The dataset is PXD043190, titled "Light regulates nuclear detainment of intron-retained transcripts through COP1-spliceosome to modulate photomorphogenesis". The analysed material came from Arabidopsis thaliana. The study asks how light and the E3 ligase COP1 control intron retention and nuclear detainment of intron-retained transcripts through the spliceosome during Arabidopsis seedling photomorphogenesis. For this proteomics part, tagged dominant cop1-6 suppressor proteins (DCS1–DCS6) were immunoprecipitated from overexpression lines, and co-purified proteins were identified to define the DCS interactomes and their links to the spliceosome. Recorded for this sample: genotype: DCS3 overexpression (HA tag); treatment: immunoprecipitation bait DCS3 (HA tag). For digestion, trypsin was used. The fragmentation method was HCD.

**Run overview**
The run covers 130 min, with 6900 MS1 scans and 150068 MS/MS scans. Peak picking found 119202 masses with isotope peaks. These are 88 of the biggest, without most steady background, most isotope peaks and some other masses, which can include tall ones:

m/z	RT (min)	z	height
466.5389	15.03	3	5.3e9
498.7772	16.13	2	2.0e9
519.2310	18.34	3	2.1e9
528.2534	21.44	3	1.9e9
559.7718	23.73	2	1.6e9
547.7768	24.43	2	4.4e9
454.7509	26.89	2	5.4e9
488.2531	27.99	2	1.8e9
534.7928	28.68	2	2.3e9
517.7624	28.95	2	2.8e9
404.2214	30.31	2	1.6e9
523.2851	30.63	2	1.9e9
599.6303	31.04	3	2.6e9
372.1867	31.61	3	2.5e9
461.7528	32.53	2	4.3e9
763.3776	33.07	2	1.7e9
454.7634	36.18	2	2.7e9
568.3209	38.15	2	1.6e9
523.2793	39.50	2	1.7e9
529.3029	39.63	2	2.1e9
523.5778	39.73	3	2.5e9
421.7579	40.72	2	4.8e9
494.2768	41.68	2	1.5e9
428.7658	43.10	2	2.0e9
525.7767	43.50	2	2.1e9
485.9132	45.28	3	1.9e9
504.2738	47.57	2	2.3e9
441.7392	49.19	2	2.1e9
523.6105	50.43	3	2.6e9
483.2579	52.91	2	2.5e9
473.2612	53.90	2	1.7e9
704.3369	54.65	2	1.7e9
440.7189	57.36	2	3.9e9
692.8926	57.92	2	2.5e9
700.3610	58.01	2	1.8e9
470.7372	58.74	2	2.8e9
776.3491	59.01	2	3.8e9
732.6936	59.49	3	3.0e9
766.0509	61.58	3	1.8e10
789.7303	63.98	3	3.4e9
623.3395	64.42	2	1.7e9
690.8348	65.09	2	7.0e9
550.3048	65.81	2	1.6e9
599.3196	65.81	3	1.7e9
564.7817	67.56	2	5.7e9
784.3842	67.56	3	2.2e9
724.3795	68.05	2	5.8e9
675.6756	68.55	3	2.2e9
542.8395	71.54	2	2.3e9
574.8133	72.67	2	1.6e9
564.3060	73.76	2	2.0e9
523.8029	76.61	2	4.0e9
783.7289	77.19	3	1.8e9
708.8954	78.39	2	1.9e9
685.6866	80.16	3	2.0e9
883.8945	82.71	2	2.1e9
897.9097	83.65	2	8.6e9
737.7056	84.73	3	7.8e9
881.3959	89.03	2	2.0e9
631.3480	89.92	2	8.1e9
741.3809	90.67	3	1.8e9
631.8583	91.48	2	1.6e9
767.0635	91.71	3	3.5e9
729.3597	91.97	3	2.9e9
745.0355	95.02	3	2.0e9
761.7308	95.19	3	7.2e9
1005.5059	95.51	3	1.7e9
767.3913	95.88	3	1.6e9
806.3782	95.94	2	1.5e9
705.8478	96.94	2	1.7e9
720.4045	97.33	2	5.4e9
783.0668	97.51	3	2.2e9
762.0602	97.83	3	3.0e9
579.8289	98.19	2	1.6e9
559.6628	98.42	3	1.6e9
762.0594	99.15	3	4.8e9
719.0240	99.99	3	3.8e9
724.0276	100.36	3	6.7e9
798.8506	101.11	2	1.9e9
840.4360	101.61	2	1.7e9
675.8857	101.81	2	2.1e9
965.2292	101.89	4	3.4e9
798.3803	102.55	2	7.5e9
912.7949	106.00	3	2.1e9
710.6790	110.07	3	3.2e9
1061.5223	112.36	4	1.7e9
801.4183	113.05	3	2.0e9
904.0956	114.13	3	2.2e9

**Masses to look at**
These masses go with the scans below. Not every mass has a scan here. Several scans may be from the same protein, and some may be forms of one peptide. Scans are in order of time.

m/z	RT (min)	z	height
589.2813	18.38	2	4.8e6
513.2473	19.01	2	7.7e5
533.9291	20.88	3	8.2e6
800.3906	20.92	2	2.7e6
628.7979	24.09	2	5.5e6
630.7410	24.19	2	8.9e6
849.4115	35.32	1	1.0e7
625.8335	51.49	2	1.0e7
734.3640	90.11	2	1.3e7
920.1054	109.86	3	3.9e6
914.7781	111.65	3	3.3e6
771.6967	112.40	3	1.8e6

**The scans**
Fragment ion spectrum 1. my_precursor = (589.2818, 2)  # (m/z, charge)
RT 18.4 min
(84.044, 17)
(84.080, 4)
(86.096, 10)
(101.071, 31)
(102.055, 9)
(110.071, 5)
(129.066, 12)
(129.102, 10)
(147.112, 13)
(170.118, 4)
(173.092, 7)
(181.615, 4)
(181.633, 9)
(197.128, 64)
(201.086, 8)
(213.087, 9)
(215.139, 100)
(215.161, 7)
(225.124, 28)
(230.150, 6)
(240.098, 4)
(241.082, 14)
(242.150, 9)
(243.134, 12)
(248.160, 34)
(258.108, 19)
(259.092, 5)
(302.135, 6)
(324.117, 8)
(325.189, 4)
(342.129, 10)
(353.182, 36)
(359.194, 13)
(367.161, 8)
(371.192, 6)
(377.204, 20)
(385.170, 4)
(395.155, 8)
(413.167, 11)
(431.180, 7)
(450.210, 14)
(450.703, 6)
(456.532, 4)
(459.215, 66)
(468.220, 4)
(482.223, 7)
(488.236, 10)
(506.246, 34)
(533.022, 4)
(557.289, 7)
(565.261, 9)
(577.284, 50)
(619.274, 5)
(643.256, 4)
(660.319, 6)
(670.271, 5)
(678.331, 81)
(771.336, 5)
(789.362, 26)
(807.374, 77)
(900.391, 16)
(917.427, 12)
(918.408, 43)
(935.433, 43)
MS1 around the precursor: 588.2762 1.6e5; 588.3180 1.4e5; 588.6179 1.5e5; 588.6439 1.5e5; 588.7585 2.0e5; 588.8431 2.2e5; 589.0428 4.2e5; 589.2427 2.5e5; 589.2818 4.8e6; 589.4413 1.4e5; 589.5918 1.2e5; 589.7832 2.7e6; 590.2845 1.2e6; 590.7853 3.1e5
Ions assigned: {"y1": 147.11, "y2": 248.16, "y3": 377.20, "y4": 506.25, "y5": 577.28, "y6": 678.33, "y7": 807.37, "y8": 935.43, "y8++": 468.22, "b2": 243.13, "b3": 371.19, "y1-H2O": 129.10, "y2-H2O": 230.15, "y3-H2O": 359.19, "y4-H2O": 488.24, "y6-H2O": 660.32, "y7-H2O": 789.36, "y8-H2O": 917.43, "y8-NH3": 918.41, "y8-H2O++": 459.22, "b2-H2O": 225.12, "b3-H2O": 353.18, "b4-H2O": 482.22, "a1": 102.06, "a2": 215.14, "internal TA": 173.09, "internal AE": 201.09, "internal QE-H2O": 240.10, "internal EE-H2O": 241.08, "internal IQ": 242.15, "internal QE": 258.11, "internal EE": 259.09, "internal ETA": 302.14, "internal ETAE": 431.18, "imm. E-H2O": 84.04, "imm. K-NH3": 84.08, "imm. L/I": 86.10, "imm. Q": 101.07}
Suggested sequence: EIQETAEETK
Match probability: 99%
Source protein: SNW/SKI-interacting protein (SKIP, O80653)

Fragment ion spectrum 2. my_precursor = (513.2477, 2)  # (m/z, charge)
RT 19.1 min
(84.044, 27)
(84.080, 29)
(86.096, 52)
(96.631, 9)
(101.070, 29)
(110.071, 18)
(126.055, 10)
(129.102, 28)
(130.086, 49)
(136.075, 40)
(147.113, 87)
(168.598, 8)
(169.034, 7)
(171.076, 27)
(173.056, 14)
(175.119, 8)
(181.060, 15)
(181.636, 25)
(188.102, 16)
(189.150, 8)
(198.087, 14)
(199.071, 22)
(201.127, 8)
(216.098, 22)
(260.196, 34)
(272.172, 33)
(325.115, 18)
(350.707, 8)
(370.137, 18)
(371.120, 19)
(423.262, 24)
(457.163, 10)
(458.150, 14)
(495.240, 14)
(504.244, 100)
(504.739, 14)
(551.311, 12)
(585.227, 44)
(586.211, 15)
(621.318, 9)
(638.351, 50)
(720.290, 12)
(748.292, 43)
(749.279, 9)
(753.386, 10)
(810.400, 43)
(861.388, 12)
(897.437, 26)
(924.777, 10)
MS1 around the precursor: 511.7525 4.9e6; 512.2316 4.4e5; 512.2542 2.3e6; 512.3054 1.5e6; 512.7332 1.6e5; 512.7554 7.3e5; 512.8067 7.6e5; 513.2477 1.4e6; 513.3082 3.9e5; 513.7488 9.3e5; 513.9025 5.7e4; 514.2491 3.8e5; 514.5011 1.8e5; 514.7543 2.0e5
Ions assigned: {"y1": 147.11, "y2": 260.20, "y3": 423.26, "y4": 551.31, "y5": 638.35, "y6": 753.39, "y7": 810.40, "y8": 897.44, "b2": 216.10, "y1-H2O": 129.10, "y1-NH3": 130.09, "y5-NH3": 621.32, "b2-H2O": 198.09, "b2-NH3": 199.07, "b4-H2O": 370.14, "b4-NH3": 371.12, "b5-H2O": 457.16, "b5-NH3": 458.15, "b6-H2O": 585.23, "b6-NH3": 586.21, "b7-H2O": 748.29, "b7-NH3": 749.28, "a1": 101.07, "a2": 188.10, "precursor-H2O++": 504.24, "precursor-NH3++": 504.74, "internal GD": 173.06, "imm. Q-NH3": 84.04, "imm. K-NH3": 84.08, "imm. L/I": 86.10, "imm. Y": 136.08}
Suggested sequence: QSGDSQYIK
Match probability: 99%
Source protein: SNW/SKI-interacting protein (SKIP, O80653)

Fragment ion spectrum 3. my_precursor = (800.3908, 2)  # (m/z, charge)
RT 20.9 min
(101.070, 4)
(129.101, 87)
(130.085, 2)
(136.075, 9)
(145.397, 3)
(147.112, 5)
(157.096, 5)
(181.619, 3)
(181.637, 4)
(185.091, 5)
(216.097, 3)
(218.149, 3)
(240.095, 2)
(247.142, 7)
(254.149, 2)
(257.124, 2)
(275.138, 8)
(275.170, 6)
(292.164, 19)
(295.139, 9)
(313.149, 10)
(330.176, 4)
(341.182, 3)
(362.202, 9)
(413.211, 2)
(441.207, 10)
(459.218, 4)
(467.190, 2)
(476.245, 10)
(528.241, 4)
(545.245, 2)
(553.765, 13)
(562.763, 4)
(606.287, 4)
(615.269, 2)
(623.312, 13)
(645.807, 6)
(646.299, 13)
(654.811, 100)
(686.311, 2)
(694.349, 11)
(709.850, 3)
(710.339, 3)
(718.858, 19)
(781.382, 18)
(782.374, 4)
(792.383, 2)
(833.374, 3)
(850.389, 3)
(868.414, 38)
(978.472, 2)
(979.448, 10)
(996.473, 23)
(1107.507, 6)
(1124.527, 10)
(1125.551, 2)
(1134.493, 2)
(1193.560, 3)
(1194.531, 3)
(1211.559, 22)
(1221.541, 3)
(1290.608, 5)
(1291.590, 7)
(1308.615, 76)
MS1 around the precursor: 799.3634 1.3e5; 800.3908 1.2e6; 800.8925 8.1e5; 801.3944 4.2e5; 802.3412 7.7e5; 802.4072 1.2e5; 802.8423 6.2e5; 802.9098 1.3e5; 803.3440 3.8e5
Ions assigned: {"y1": 147.11, "y2": 218.15, "y3": 275.17, "y4": 362.20, "y6": 623.31, "y7": 694.35, "y8": 781.38, "y9": 868.41, "y10": 996.47, "y12": 1211.56, "y12++": 606.29, "y13": 1308.62, "y13++": 654.81, "y14++": 718.86, "b2": 292.16, "b4": 476.25, "b10": 1124.53, "y1-H2O": 129.10, "y1-NH3": 130.09, "y10-NH3": 979.45, "y12-H2O": 1193.56, "y12-NH3": 1194.53, "y13-H2O": 1290.61, "y13-NH3": 1291.59, "y13-H2O++": 645.81, "y13-NH3++": 646.30, "y14-H2O++": 709.85, "y14-NH3++": 710.34, "b2-NH3": 275.14, "b4-NH3": 459.22, "b10-NH3": 1107.51, "b10-H2O++": 553.77, "b11-NH3": 1221.54, "internal PS-CO": 157.10, "internal PS": 185.09, "internal SQ": 216.10, "internal QQ": 257.12, "internal PSQ-H2O": 295.14, "internal PSQ": 313.15, "internal PSQQ": 441.21, "internal PSQQS": 528.24, "internal PSQQSS": 615.27, "imm. Q": 101.07, "imm. Y": 136.08}
Suggested sequence: YKPSQQSSAFNSGAK
Match probability: 99%
Source protein: SNW/SKI-interacting protein (SKIP, O80653)

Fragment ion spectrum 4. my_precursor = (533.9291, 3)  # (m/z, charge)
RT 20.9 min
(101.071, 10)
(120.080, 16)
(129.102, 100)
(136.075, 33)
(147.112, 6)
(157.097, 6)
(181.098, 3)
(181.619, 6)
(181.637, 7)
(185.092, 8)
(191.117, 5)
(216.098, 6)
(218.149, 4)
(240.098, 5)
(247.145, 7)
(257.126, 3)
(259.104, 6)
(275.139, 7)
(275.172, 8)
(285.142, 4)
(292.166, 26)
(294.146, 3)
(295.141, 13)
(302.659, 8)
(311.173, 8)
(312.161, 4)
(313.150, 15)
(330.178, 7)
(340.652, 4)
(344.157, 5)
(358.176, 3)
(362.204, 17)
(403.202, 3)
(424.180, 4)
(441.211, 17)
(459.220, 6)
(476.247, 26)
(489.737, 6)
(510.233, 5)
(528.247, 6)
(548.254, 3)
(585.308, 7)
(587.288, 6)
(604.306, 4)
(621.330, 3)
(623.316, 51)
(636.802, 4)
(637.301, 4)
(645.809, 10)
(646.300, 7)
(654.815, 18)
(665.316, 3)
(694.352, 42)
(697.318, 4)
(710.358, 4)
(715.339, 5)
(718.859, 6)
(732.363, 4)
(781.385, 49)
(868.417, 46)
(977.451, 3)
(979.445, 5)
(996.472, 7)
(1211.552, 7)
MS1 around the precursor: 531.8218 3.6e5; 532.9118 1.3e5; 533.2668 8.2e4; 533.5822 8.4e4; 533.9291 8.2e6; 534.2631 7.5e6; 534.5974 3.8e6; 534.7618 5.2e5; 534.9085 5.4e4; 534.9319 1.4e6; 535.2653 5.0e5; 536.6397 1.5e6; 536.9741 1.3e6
Same neutral mass as scan 3, at another charge and at about the same time. Shared peaks include scan 3's y6, y7, y8, y9, y10, y12, y13++ and y14++.
Ions assigned: {"y1": 147.11, "y2": 218.15, "y3": 275.17, "y4": 362.20, "y6": 623.32, "y6++": 312.16, "y7": 694.35, "y8": 781.39, "y9": 868.42, "y10": 996.47, "y12": 1211.55, "y13++": 654.82, "y14++": 718.86, "b2": 292.17, "b4": 476.25, "b5": 604.31, "b5++": 302.66, "b6": 732.36, "b9": 977.45, "y1-H2O": 129.10, "y10-NH3": 979.45, "y10-H2O++": 489.74, "y13-H2O++": 645.81, "y13-NH3++": 646.30, "y14-NH3++": 710.36, "b2-NH3": 275.14, "b4-NH3": 459.22, "b5-NH3": 587.29, "b5-NH3++": 294.15, "b6-NH3": 715.34, "b6-NH3++": 358.18, "precursor-NH3+++": 528.25, "internal PS-CO": 157.10, "internal PS": 185.09, "internal SQ": 216.10, "internal QQ": 257.13, "internal NSG": 259.10, "internal PSQ-H2O": 295.14, "internal PSQ": 313.15, "internal SQQ": 344.16, "internal PSQQ": 441.21, "imm. Q": 101.07, "imm. F": 120.08, "imm. Y": 136.08}
Suggested sequence: YKPSQQSSAFNSGAK
Match probability: 99%
Source protein: SNW/SKI-interacting protein (SKIP, O80653)

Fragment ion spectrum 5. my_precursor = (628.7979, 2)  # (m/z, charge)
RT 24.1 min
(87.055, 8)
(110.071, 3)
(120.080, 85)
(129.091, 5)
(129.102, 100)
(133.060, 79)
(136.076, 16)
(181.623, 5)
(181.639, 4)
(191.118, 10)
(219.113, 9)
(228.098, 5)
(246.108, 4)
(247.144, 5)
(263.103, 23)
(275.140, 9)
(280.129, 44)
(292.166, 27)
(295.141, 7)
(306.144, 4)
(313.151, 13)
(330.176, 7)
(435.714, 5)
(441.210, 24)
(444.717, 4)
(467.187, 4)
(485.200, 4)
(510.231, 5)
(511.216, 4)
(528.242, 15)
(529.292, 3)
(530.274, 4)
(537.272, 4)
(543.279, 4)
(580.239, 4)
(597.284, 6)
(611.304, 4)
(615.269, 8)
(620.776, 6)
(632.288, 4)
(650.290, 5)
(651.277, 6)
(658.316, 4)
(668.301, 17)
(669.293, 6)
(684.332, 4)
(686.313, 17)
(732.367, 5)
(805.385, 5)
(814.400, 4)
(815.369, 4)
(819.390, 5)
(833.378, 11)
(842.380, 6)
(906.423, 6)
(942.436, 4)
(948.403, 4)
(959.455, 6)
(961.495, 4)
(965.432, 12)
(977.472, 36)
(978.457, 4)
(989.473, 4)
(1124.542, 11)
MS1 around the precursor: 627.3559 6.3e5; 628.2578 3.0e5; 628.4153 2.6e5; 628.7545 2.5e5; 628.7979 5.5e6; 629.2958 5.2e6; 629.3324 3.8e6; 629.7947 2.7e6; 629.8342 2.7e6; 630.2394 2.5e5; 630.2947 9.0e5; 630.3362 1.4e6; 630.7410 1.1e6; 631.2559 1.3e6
Compared with scan 4, the neutral mass is about 343.18 Da lighter. Recurring here: scan 4's b2, b6 and b9. Moved by the same mass: that scan's y6 to 280.13 (y2 here).
Ions assigned: {"y1": 133.06, "y2": 280.13, "y9": 965.43, "b2": 292.17, "b6": 732.37, "b7": 819.39, "b8": 906.42, "b9": 977.47, "b10": 1124.54, "y2-NH3": 263.10, "y9-NH3": 948.40, "b2-NH3": 275.14, "b8-H2O++": 444.72, "b9-H2O": 959.46, "internal AF-CO": 191.12, "internal AF": 219.11, "internal SSA-H2O": 228.10, "internal SSA": 246.11, "internal PSQ-H2O": 295.14, "internal SAF": 306.14, "internal PSQ": 313.15, "internal PSQQ": 441.21, "internal PSQQS": 528.24, "internal PSQQSS": 615.27, "imm. N": 87.06, "imm. F": 120.08, "imm. Y": 136.08}
Suggested sequence: YKPSQQSSAFN
Match probability: 99%
Source protein: SNW/SKI-interacting protein (SKIP, O80653)

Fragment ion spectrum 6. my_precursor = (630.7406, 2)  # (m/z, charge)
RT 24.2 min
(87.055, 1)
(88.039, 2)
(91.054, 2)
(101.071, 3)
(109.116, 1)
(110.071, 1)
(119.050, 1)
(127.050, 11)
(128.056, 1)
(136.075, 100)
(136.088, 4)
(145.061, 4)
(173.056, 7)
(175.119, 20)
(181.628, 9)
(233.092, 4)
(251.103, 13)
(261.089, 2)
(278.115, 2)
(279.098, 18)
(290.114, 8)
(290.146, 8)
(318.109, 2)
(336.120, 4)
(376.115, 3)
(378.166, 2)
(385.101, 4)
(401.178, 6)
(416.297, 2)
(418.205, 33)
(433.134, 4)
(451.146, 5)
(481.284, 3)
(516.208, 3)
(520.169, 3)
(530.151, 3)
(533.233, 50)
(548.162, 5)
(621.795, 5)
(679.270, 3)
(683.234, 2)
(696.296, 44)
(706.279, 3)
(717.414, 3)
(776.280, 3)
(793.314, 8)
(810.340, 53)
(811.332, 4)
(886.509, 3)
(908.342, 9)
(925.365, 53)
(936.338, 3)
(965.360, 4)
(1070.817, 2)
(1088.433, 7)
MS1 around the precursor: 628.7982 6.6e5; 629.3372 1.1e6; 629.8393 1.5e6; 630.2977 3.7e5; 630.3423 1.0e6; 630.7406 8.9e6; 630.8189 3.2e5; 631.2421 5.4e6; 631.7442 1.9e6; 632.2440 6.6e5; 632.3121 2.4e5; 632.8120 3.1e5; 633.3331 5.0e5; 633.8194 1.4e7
Ions assigned: {"y1": 175.12, "y2": 290.15, "y3": 418.21, "y4": 533.23, "y5": 696.30, "y6": 810.34, "y7": 925.37, "y8": 1088.43, "b2": 173.06, "b3": 336.12, "b4": 451.15, "y3-NH3": 401.18, "y4-NH3": 516.21, "y5-NH3": 679.27, "y6-NH3": 793.31, "y7-NH3": 908.34, "b3-H2O": 318.11, "b4-H2O": 433.13, "b5-NH3": 548.16, "a2": 145.06, "internal DY-CO": 251.10, "internal NY": 278.12, "internal DY": 279.10, "imm. N": 87.06, "imm. D": 88.04, "imm. Q": 101.07, "imm. Y": 136.08}
Suggested sequence: GDYDNYDQDR
Match probability: 99%
Source protein: SNW/SKI-interacting protein (SKIP, O80653)

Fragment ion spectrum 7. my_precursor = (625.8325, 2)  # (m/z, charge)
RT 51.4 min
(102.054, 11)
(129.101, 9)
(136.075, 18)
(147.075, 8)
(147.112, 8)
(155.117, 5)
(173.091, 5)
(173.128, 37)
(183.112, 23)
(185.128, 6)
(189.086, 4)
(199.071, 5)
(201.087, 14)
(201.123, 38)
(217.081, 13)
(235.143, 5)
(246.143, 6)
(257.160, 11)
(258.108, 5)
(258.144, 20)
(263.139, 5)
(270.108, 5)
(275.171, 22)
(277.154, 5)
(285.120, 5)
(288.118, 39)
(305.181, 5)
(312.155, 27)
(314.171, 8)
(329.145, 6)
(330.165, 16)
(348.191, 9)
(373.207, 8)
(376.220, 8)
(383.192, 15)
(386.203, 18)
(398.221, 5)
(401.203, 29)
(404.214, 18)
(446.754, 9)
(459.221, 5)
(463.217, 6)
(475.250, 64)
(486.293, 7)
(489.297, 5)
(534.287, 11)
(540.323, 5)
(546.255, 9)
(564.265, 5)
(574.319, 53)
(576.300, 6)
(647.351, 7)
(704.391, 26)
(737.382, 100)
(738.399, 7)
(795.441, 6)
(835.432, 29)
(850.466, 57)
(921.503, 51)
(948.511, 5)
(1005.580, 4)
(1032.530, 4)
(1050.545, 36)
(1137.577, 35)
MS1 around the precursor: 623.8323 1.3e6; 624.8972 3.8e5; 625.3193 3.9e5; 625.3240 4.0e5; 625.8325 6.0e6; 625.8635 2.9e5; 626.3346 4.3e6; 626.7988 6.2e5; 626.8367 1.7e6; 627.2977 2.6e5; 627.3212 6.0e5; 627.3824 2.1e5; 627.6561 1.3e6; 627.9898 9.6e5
Ions assigned: {"y1": 147.11, "y2": 275.17, "y3": 404.21, "y4": 475.25, "y5": 574.32, "y6": 737.38, "y7": 850.47, "y8": 921.50, "y9": 1050.55, "y10": 1137.58, "b2": 201.12, "b3": 330.17, "b4": 401.20, "y1-H2O": 129.10, "y2-H2O": 257.16, "y2-NH3": 258.14, "y3-H2O": 386.20, "y9-H2O": 1032.53, "b2-H2O": 183.11, "b3-H2O": 312.16, "b4-H2O": 383.19, "a2": 173.13, "a4": 373.21, "internal EA-CO": 173.09, "internal AL": 185.13, "internal SE-CO": 189.09, "internal SE-H2O": 199.07, "internal EA": 201.09, "internal SE": 217.08, "internal YV-CO": 235.14, "internal EQ": 258.11, "internal YV": 263.14, "internal SEA-H2O": 270.11, "internal LY": 277.15, "internal SEA": 288.12, "internal EAL": 314.17, "internal AEQ": 329.15, "internal ALY": 348.19, "internal LYV": 376.22, "internal YVAE": 463.22, "imm. E": 102.05, "imm. Y": 136.08}
Suggested sequence: LSEALYVAEQK
Match probability: 99%
Source protein: SNW/SKI-interacting protein (SKIP, O80653)

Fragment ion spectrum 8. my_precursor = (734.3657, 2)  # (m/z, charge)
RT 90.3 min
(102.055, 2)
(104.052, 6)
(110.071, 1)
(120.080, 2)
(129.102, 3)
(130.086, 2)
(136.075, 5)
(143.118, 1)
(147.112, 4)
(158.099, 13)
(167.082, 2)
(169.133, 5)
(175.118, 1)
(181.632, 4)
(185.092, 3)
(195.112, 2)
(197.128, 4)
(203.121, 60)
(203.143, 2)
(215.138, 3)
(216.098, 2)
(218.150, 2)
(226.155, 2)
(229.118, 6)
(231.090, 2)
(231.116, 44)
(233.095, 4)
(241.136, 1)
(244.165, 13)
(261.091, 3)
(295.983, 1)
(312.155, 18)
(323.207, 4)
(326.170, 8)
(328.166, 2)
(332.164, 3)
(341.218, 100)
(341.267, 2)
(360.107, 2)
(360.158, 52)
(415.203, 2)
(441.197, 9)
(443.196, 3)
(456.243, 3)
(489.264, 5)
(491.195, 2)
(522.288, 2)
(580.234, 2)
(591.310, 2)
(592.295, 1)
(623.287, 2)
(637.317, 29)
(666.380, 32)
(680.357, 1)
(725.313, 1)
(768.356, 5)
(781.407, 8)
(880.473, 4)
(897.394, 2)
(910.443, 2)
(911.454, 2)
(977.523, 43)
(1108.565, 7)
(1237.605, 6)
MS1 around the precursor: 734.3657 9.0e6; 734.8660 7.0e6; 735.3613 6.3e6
Ions assigned: {"y1": 147.11, "y2": 244.17, "y3": 341.22, "y4": 456.24, "y6": 666.38, "y7": 781.41, "y8": 880.47, "y9": 977.52, "y9++": 489.26, "y10": 1108.57, "y11": 1237.61, "b2": 231.12, "b3": 360.16, "b4": 491.20, "y1-H2O": 129.10, "y1-NH3": 130.09, "y2-H2O": 226.16, "y3-H2O": 323.21, "a2": 203.12, "a3": 332.16, "internal PV-CO": 169.13, "internal PP": 195.11, "internal PV": 197.13, "internal VE": 229.12, "internal EM-CO": 233.10, "internal EM": 261.09, "internal PVD": 312.16, "internal DPL": 326.17, "internal MPV": 328.17, "internal DPLD": 441.20, "internal MPVD": 443.20, "internal PVDPL": 522.29, "internal PVDPLD": 637.32, "imm. E": 102.06, "imm. M": 104.05}
Suggested sequence: MVEMPVDPLDPPK
Match probability: 99%
Source protein: SNW/SKI-interacting protein (SKIP, O80653)

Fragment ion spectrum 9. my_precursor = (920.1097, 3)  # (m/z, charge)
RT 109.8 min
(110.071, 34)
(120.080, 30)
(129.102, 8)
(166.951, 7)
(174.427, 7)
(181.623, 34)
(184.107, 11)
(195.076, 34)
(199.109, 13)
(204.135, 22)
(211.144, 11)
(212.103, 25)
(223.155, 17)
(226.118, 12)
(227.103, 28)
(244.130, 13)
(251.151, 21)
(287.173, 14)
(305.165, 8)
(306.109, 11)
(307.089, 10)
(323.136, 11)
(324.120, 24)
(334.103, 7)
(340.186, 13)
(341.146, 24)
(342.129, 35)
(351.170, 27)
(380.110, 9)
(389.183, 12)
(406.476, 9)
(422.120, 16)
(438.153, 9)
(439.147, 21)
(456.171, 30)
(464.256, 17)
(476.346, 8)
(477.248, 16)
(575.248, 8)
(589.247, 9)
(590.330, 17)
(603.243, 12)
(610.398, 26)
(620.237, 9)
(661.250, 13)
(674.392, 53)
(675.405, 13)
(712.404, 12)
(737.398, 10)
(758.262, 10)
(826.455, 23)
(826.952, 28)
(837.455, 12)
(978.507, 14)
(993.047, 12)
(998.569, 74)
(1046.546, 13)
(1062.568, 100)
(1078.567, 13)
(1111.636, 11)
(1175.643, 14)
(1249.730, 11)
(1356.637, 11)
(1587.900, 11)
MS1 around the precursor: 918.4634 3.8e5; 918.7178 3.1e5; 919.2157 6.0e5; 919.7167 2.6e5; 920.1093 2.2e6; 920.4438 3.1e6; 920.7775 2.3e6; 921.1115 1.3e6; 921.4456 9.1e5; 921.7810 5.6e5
Ions assigned: {"y2": 204.14, "y3": 351.17, "y4": 464.26, "y6": 674.39, "y7": 837.46, "y9": 1062.57, "y10": 1175.64, "y14++": 826.46, "b2": 212.10, "b3": 341.15, "b4": 456.17, "b5": 603.24, "y1-H2O": 129.10, "y3-CH4SO": 287.17, "y6-CH4SO": 610.40, "y9-CH4SO": 998.57, "y14-CH4SO": 1587.90, "b2-NH3": 195.08, "b3-H2O": 323.14, "b3-NH3": 324.12, "b4-NH3": 439.15, "b7-NH3": 758.26, "a2": 184.11, "a5": 575.25, "internal PE-CO": 199.11, "internal LP": 211.14, "internal IH-CO": 223.16, "internal PQ": 226.12, "internal PE": 227.10, "internal IH": 251.15, "internal PEI": 340.19, "internal PED": 342.13, "internal PQY": 389.18, "internal PEIH": 477.25, "internal PEIHL": 590.33, "internal PEDFGD": 661.25, "internal PQYPLL": 712.40, "imm. H": 110.07, "imm. F": 120.08, "y14++ 13C": 826.95}
Suggested sequence: NPEDFGDGGAFPEIHLPQYPLLM(ox)GK
Match probability: 99%
Source protein: SNW/SKI-interacting protein (SKIP, O80653)

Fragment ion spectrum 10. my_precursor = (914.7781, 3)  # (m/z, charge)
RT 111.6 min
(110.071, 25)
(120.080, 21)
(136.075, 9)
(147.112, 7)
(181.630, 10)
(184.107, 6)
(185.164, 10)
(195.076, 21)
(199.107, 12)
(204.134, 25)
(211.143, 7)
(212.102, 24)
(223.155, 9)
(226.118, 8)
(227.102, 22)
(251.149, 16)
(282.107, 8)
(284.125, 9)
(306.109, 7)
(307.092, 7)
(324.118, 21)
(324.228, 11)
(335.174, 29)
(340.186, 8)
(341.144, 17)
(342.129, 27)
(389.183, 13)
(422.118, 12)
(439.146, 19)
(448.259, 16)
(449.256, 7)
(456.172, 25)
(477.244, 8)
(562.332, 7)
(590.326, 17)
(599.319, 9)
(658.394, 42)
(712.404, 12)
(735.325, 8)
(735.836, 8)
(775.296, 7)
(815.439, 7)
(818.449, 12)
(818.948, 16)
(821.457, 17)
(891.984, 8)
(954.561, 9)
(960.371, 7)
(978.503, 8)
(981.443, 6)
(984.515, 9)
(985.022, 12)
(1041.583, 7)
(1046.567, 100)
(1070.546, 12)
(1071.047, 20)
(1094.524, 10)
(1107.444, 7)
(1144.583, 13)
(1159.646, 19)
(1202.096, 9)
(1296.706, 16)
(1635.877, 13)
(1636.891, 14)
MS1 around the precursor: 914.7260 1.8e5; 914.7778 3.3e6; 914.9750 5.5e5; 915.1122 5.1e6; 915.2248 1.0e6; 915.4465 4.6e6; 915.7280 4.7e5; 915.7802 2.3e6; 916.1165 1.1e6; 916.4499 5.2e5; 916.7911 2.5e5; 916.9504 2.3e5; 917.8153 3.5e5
Compared with scan 9, the neutral mass is about 15.99 Da lighter. Shared peaks include scan 9's b2, b3, b4 and y2. Moved by the same mass: that scan's y3 to 335.17, y4 to 448.26, y6 to 658.39, y7 to 821.46, y9 to 1046.57.
Ions assigned: {"y1": 147.11, "y2": 204.13, "y3": 335.17, "y4": 448.26, "y6": 658.39, "y7": 821.46, "y9": 1046.57, "y10": 1159.65, "y11": 1296.71, "y14": 1635.88, "y14++": 818.45, "y15++": 891.98, "y18++": 984.52, "y20++": 1070.55, "b2": 212.10, "b3": 341.14, "b4": 456.17, "b7": 775.30, "b10": 960.37, "b11": 1107.44, "b2-NH3": 195.08, "b3-NH3": 324.12, "b4-NH3": 439.15, "a2": 184.11, "internal PE-CO": 199.11, "internal LP": 211.14, "internal IH-CO": 223.16, "internal PQ": 226.12, "internal PE": 227.10, "internal IH": 251.15, "internal PLL": 324.23, "internal PEI": 340.19, "internal PED": 342.13, "internal PQY": 389.18, "internal PEIH": 477.24, "internal PEIHL": 590.33, "internal PQYPL": 599.32, "internal PQYPLL": 712.40, "imm. H": 110.07, "imm. F": 120.08, "imm. Y": 136.08, "y14++ 13C": 818.95, "y18++ 13C": 985.02, "y20++ 13C": 1071.05, "y14 13C": 1636.89}
Suggested sequence: NPEDFGDGGAFPEIHLPQYPLLMGK
Match probability: 99%
Source protein: SNW/SKI-interacting protein (SKIP, O80653)

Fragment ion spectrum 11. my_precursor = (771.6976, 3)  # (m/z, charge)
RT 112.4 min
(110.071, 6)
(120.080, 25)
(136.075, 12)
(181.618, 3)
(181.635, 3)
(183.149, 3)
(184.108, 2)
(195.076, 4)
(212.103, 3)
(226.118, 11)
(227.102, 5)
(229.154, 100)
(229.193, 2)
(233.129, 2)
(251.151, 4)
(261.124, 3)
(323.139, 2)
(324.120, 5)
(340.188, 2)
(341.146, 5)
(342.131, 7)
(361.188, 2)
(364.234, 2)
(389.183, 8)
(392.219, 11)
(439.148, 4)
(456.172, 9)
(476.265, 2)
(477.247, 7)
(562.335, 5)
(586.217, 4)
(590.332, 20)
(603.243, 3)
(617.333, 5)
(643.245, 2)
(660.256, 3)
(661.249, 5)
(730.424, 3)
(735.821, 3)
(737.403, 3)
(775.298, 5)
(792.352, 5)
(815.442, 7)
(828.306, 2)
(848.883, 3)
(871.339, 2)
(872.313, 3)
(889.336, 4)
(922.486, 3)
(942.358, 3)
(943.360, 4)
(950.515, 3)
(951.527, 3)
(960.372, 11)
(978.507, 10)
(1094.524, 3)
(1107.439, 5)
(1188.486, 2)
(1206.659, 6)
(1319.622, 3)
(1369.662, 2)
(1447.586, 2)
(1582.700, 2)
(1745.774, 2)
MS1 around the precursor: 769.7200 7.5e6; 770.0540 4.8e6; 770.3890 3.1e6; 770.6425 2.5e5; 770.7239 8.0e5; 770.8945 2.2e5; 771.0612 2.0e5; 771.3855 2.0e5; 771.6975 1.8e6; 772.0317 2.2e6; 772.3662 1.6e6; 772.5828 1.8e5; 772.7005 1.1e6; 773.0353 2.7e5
Against scan 10, this peptide measures about 429.24 Da lighter. The peaks in common include that scan's b2, b3, b4, b7, b10 and b11. Shifted by that mass: that scan's y6 to 229.15 (y2 here), y7 to 392.22 (y3 here), y9 to 617.33 (y5 here), y14 to 1206.66 (y10 here).
Ions assigned: {"y2": 229.15, "y3": 392.22, "y5": 617.33, "y6": 730.42, "y10": 1206.66, "b2": 212.10, "b3": 341.15, "b4": 456.17, "b5": 603.24, "b6": 660.26, "b7": 775.30, "b9": 889.34, "b10": 960.37, "b11": 1107.44, "b15++": 792.35, "b16++": 848.88, "b2-NH3": 195.08, "b3-H2O": 323.14, "b3-NH3": 324.12, "b4-NH3": 439.15, "b5-NH3": 586.22, "b6-NH3": 643.25, "b9-H2O": 871.34, "b9-NH3": 872.31, "b10-H2O": 942.36, "b10-NH3": 943.36, "a2": 184.11, "internal PQ": 226.12, "internal PE": 227.10, "internal YP-CO": 233.13, "internal IH": 251.15, "internal YP": 261.12, "internal PEI": 340.19, "internal PED": 342.13, "internal IHL": 364.23, "internal PQY": 389.18, "internal HLPQ": 476.27, "internal PEIH": 477.25, "internal PEIHL": 590.33, "internal PEDFGD": 661.25, "imm. H": 110.07, "imm. F": 120.08, "imm. Y": 136.08}
Suggested sequence: NPEDFGDGGAFPEIHLPQYPL
Match probability: 99%
Source protein: SNW/SKI-interacting protein (SKIP, O80653)

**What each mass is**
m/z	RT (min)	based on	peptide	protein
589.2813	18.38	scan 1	EIQETAEETK	SKIP
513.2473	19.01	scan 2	QSGDSQYIK	SKIP
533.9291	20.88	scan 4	YKPSQQSSAFNSGAK	SKIP
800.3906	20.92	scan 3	YKPSQQSSAFNSGAK	SKIP
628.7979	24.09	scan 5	YKPSQQSSAFN	SKIP
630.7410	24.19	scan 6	GDYDNYDQDR	SKIP
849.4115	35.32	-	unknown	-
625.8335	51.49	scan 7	LSEALYVAEQK	SKIP
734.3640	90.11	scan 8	MVEMPVDPLDPPK	SKIP
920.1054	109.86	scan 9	NPEDFGDGGAFPEIHLPQYPLLM(ox)GK	SKIP
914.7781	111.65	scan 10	NPEDFGDGGAFPEIHLPQYPLLMGK	SKIP
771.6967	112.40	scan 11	NPEDFGDGGAFPEIHLPQYPL	SKIP

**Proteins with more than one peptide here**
- Scans 1, 2, 3, 4, 5, 6, 7, 8, 9, 10 and 11: 9 peptides of SNW/SKI-interacting protein (SKIP, O80653). These scans cover residues 59-83, 151-160, 182-205, 211-223, 298-308 and 369-378 of its 613 residues.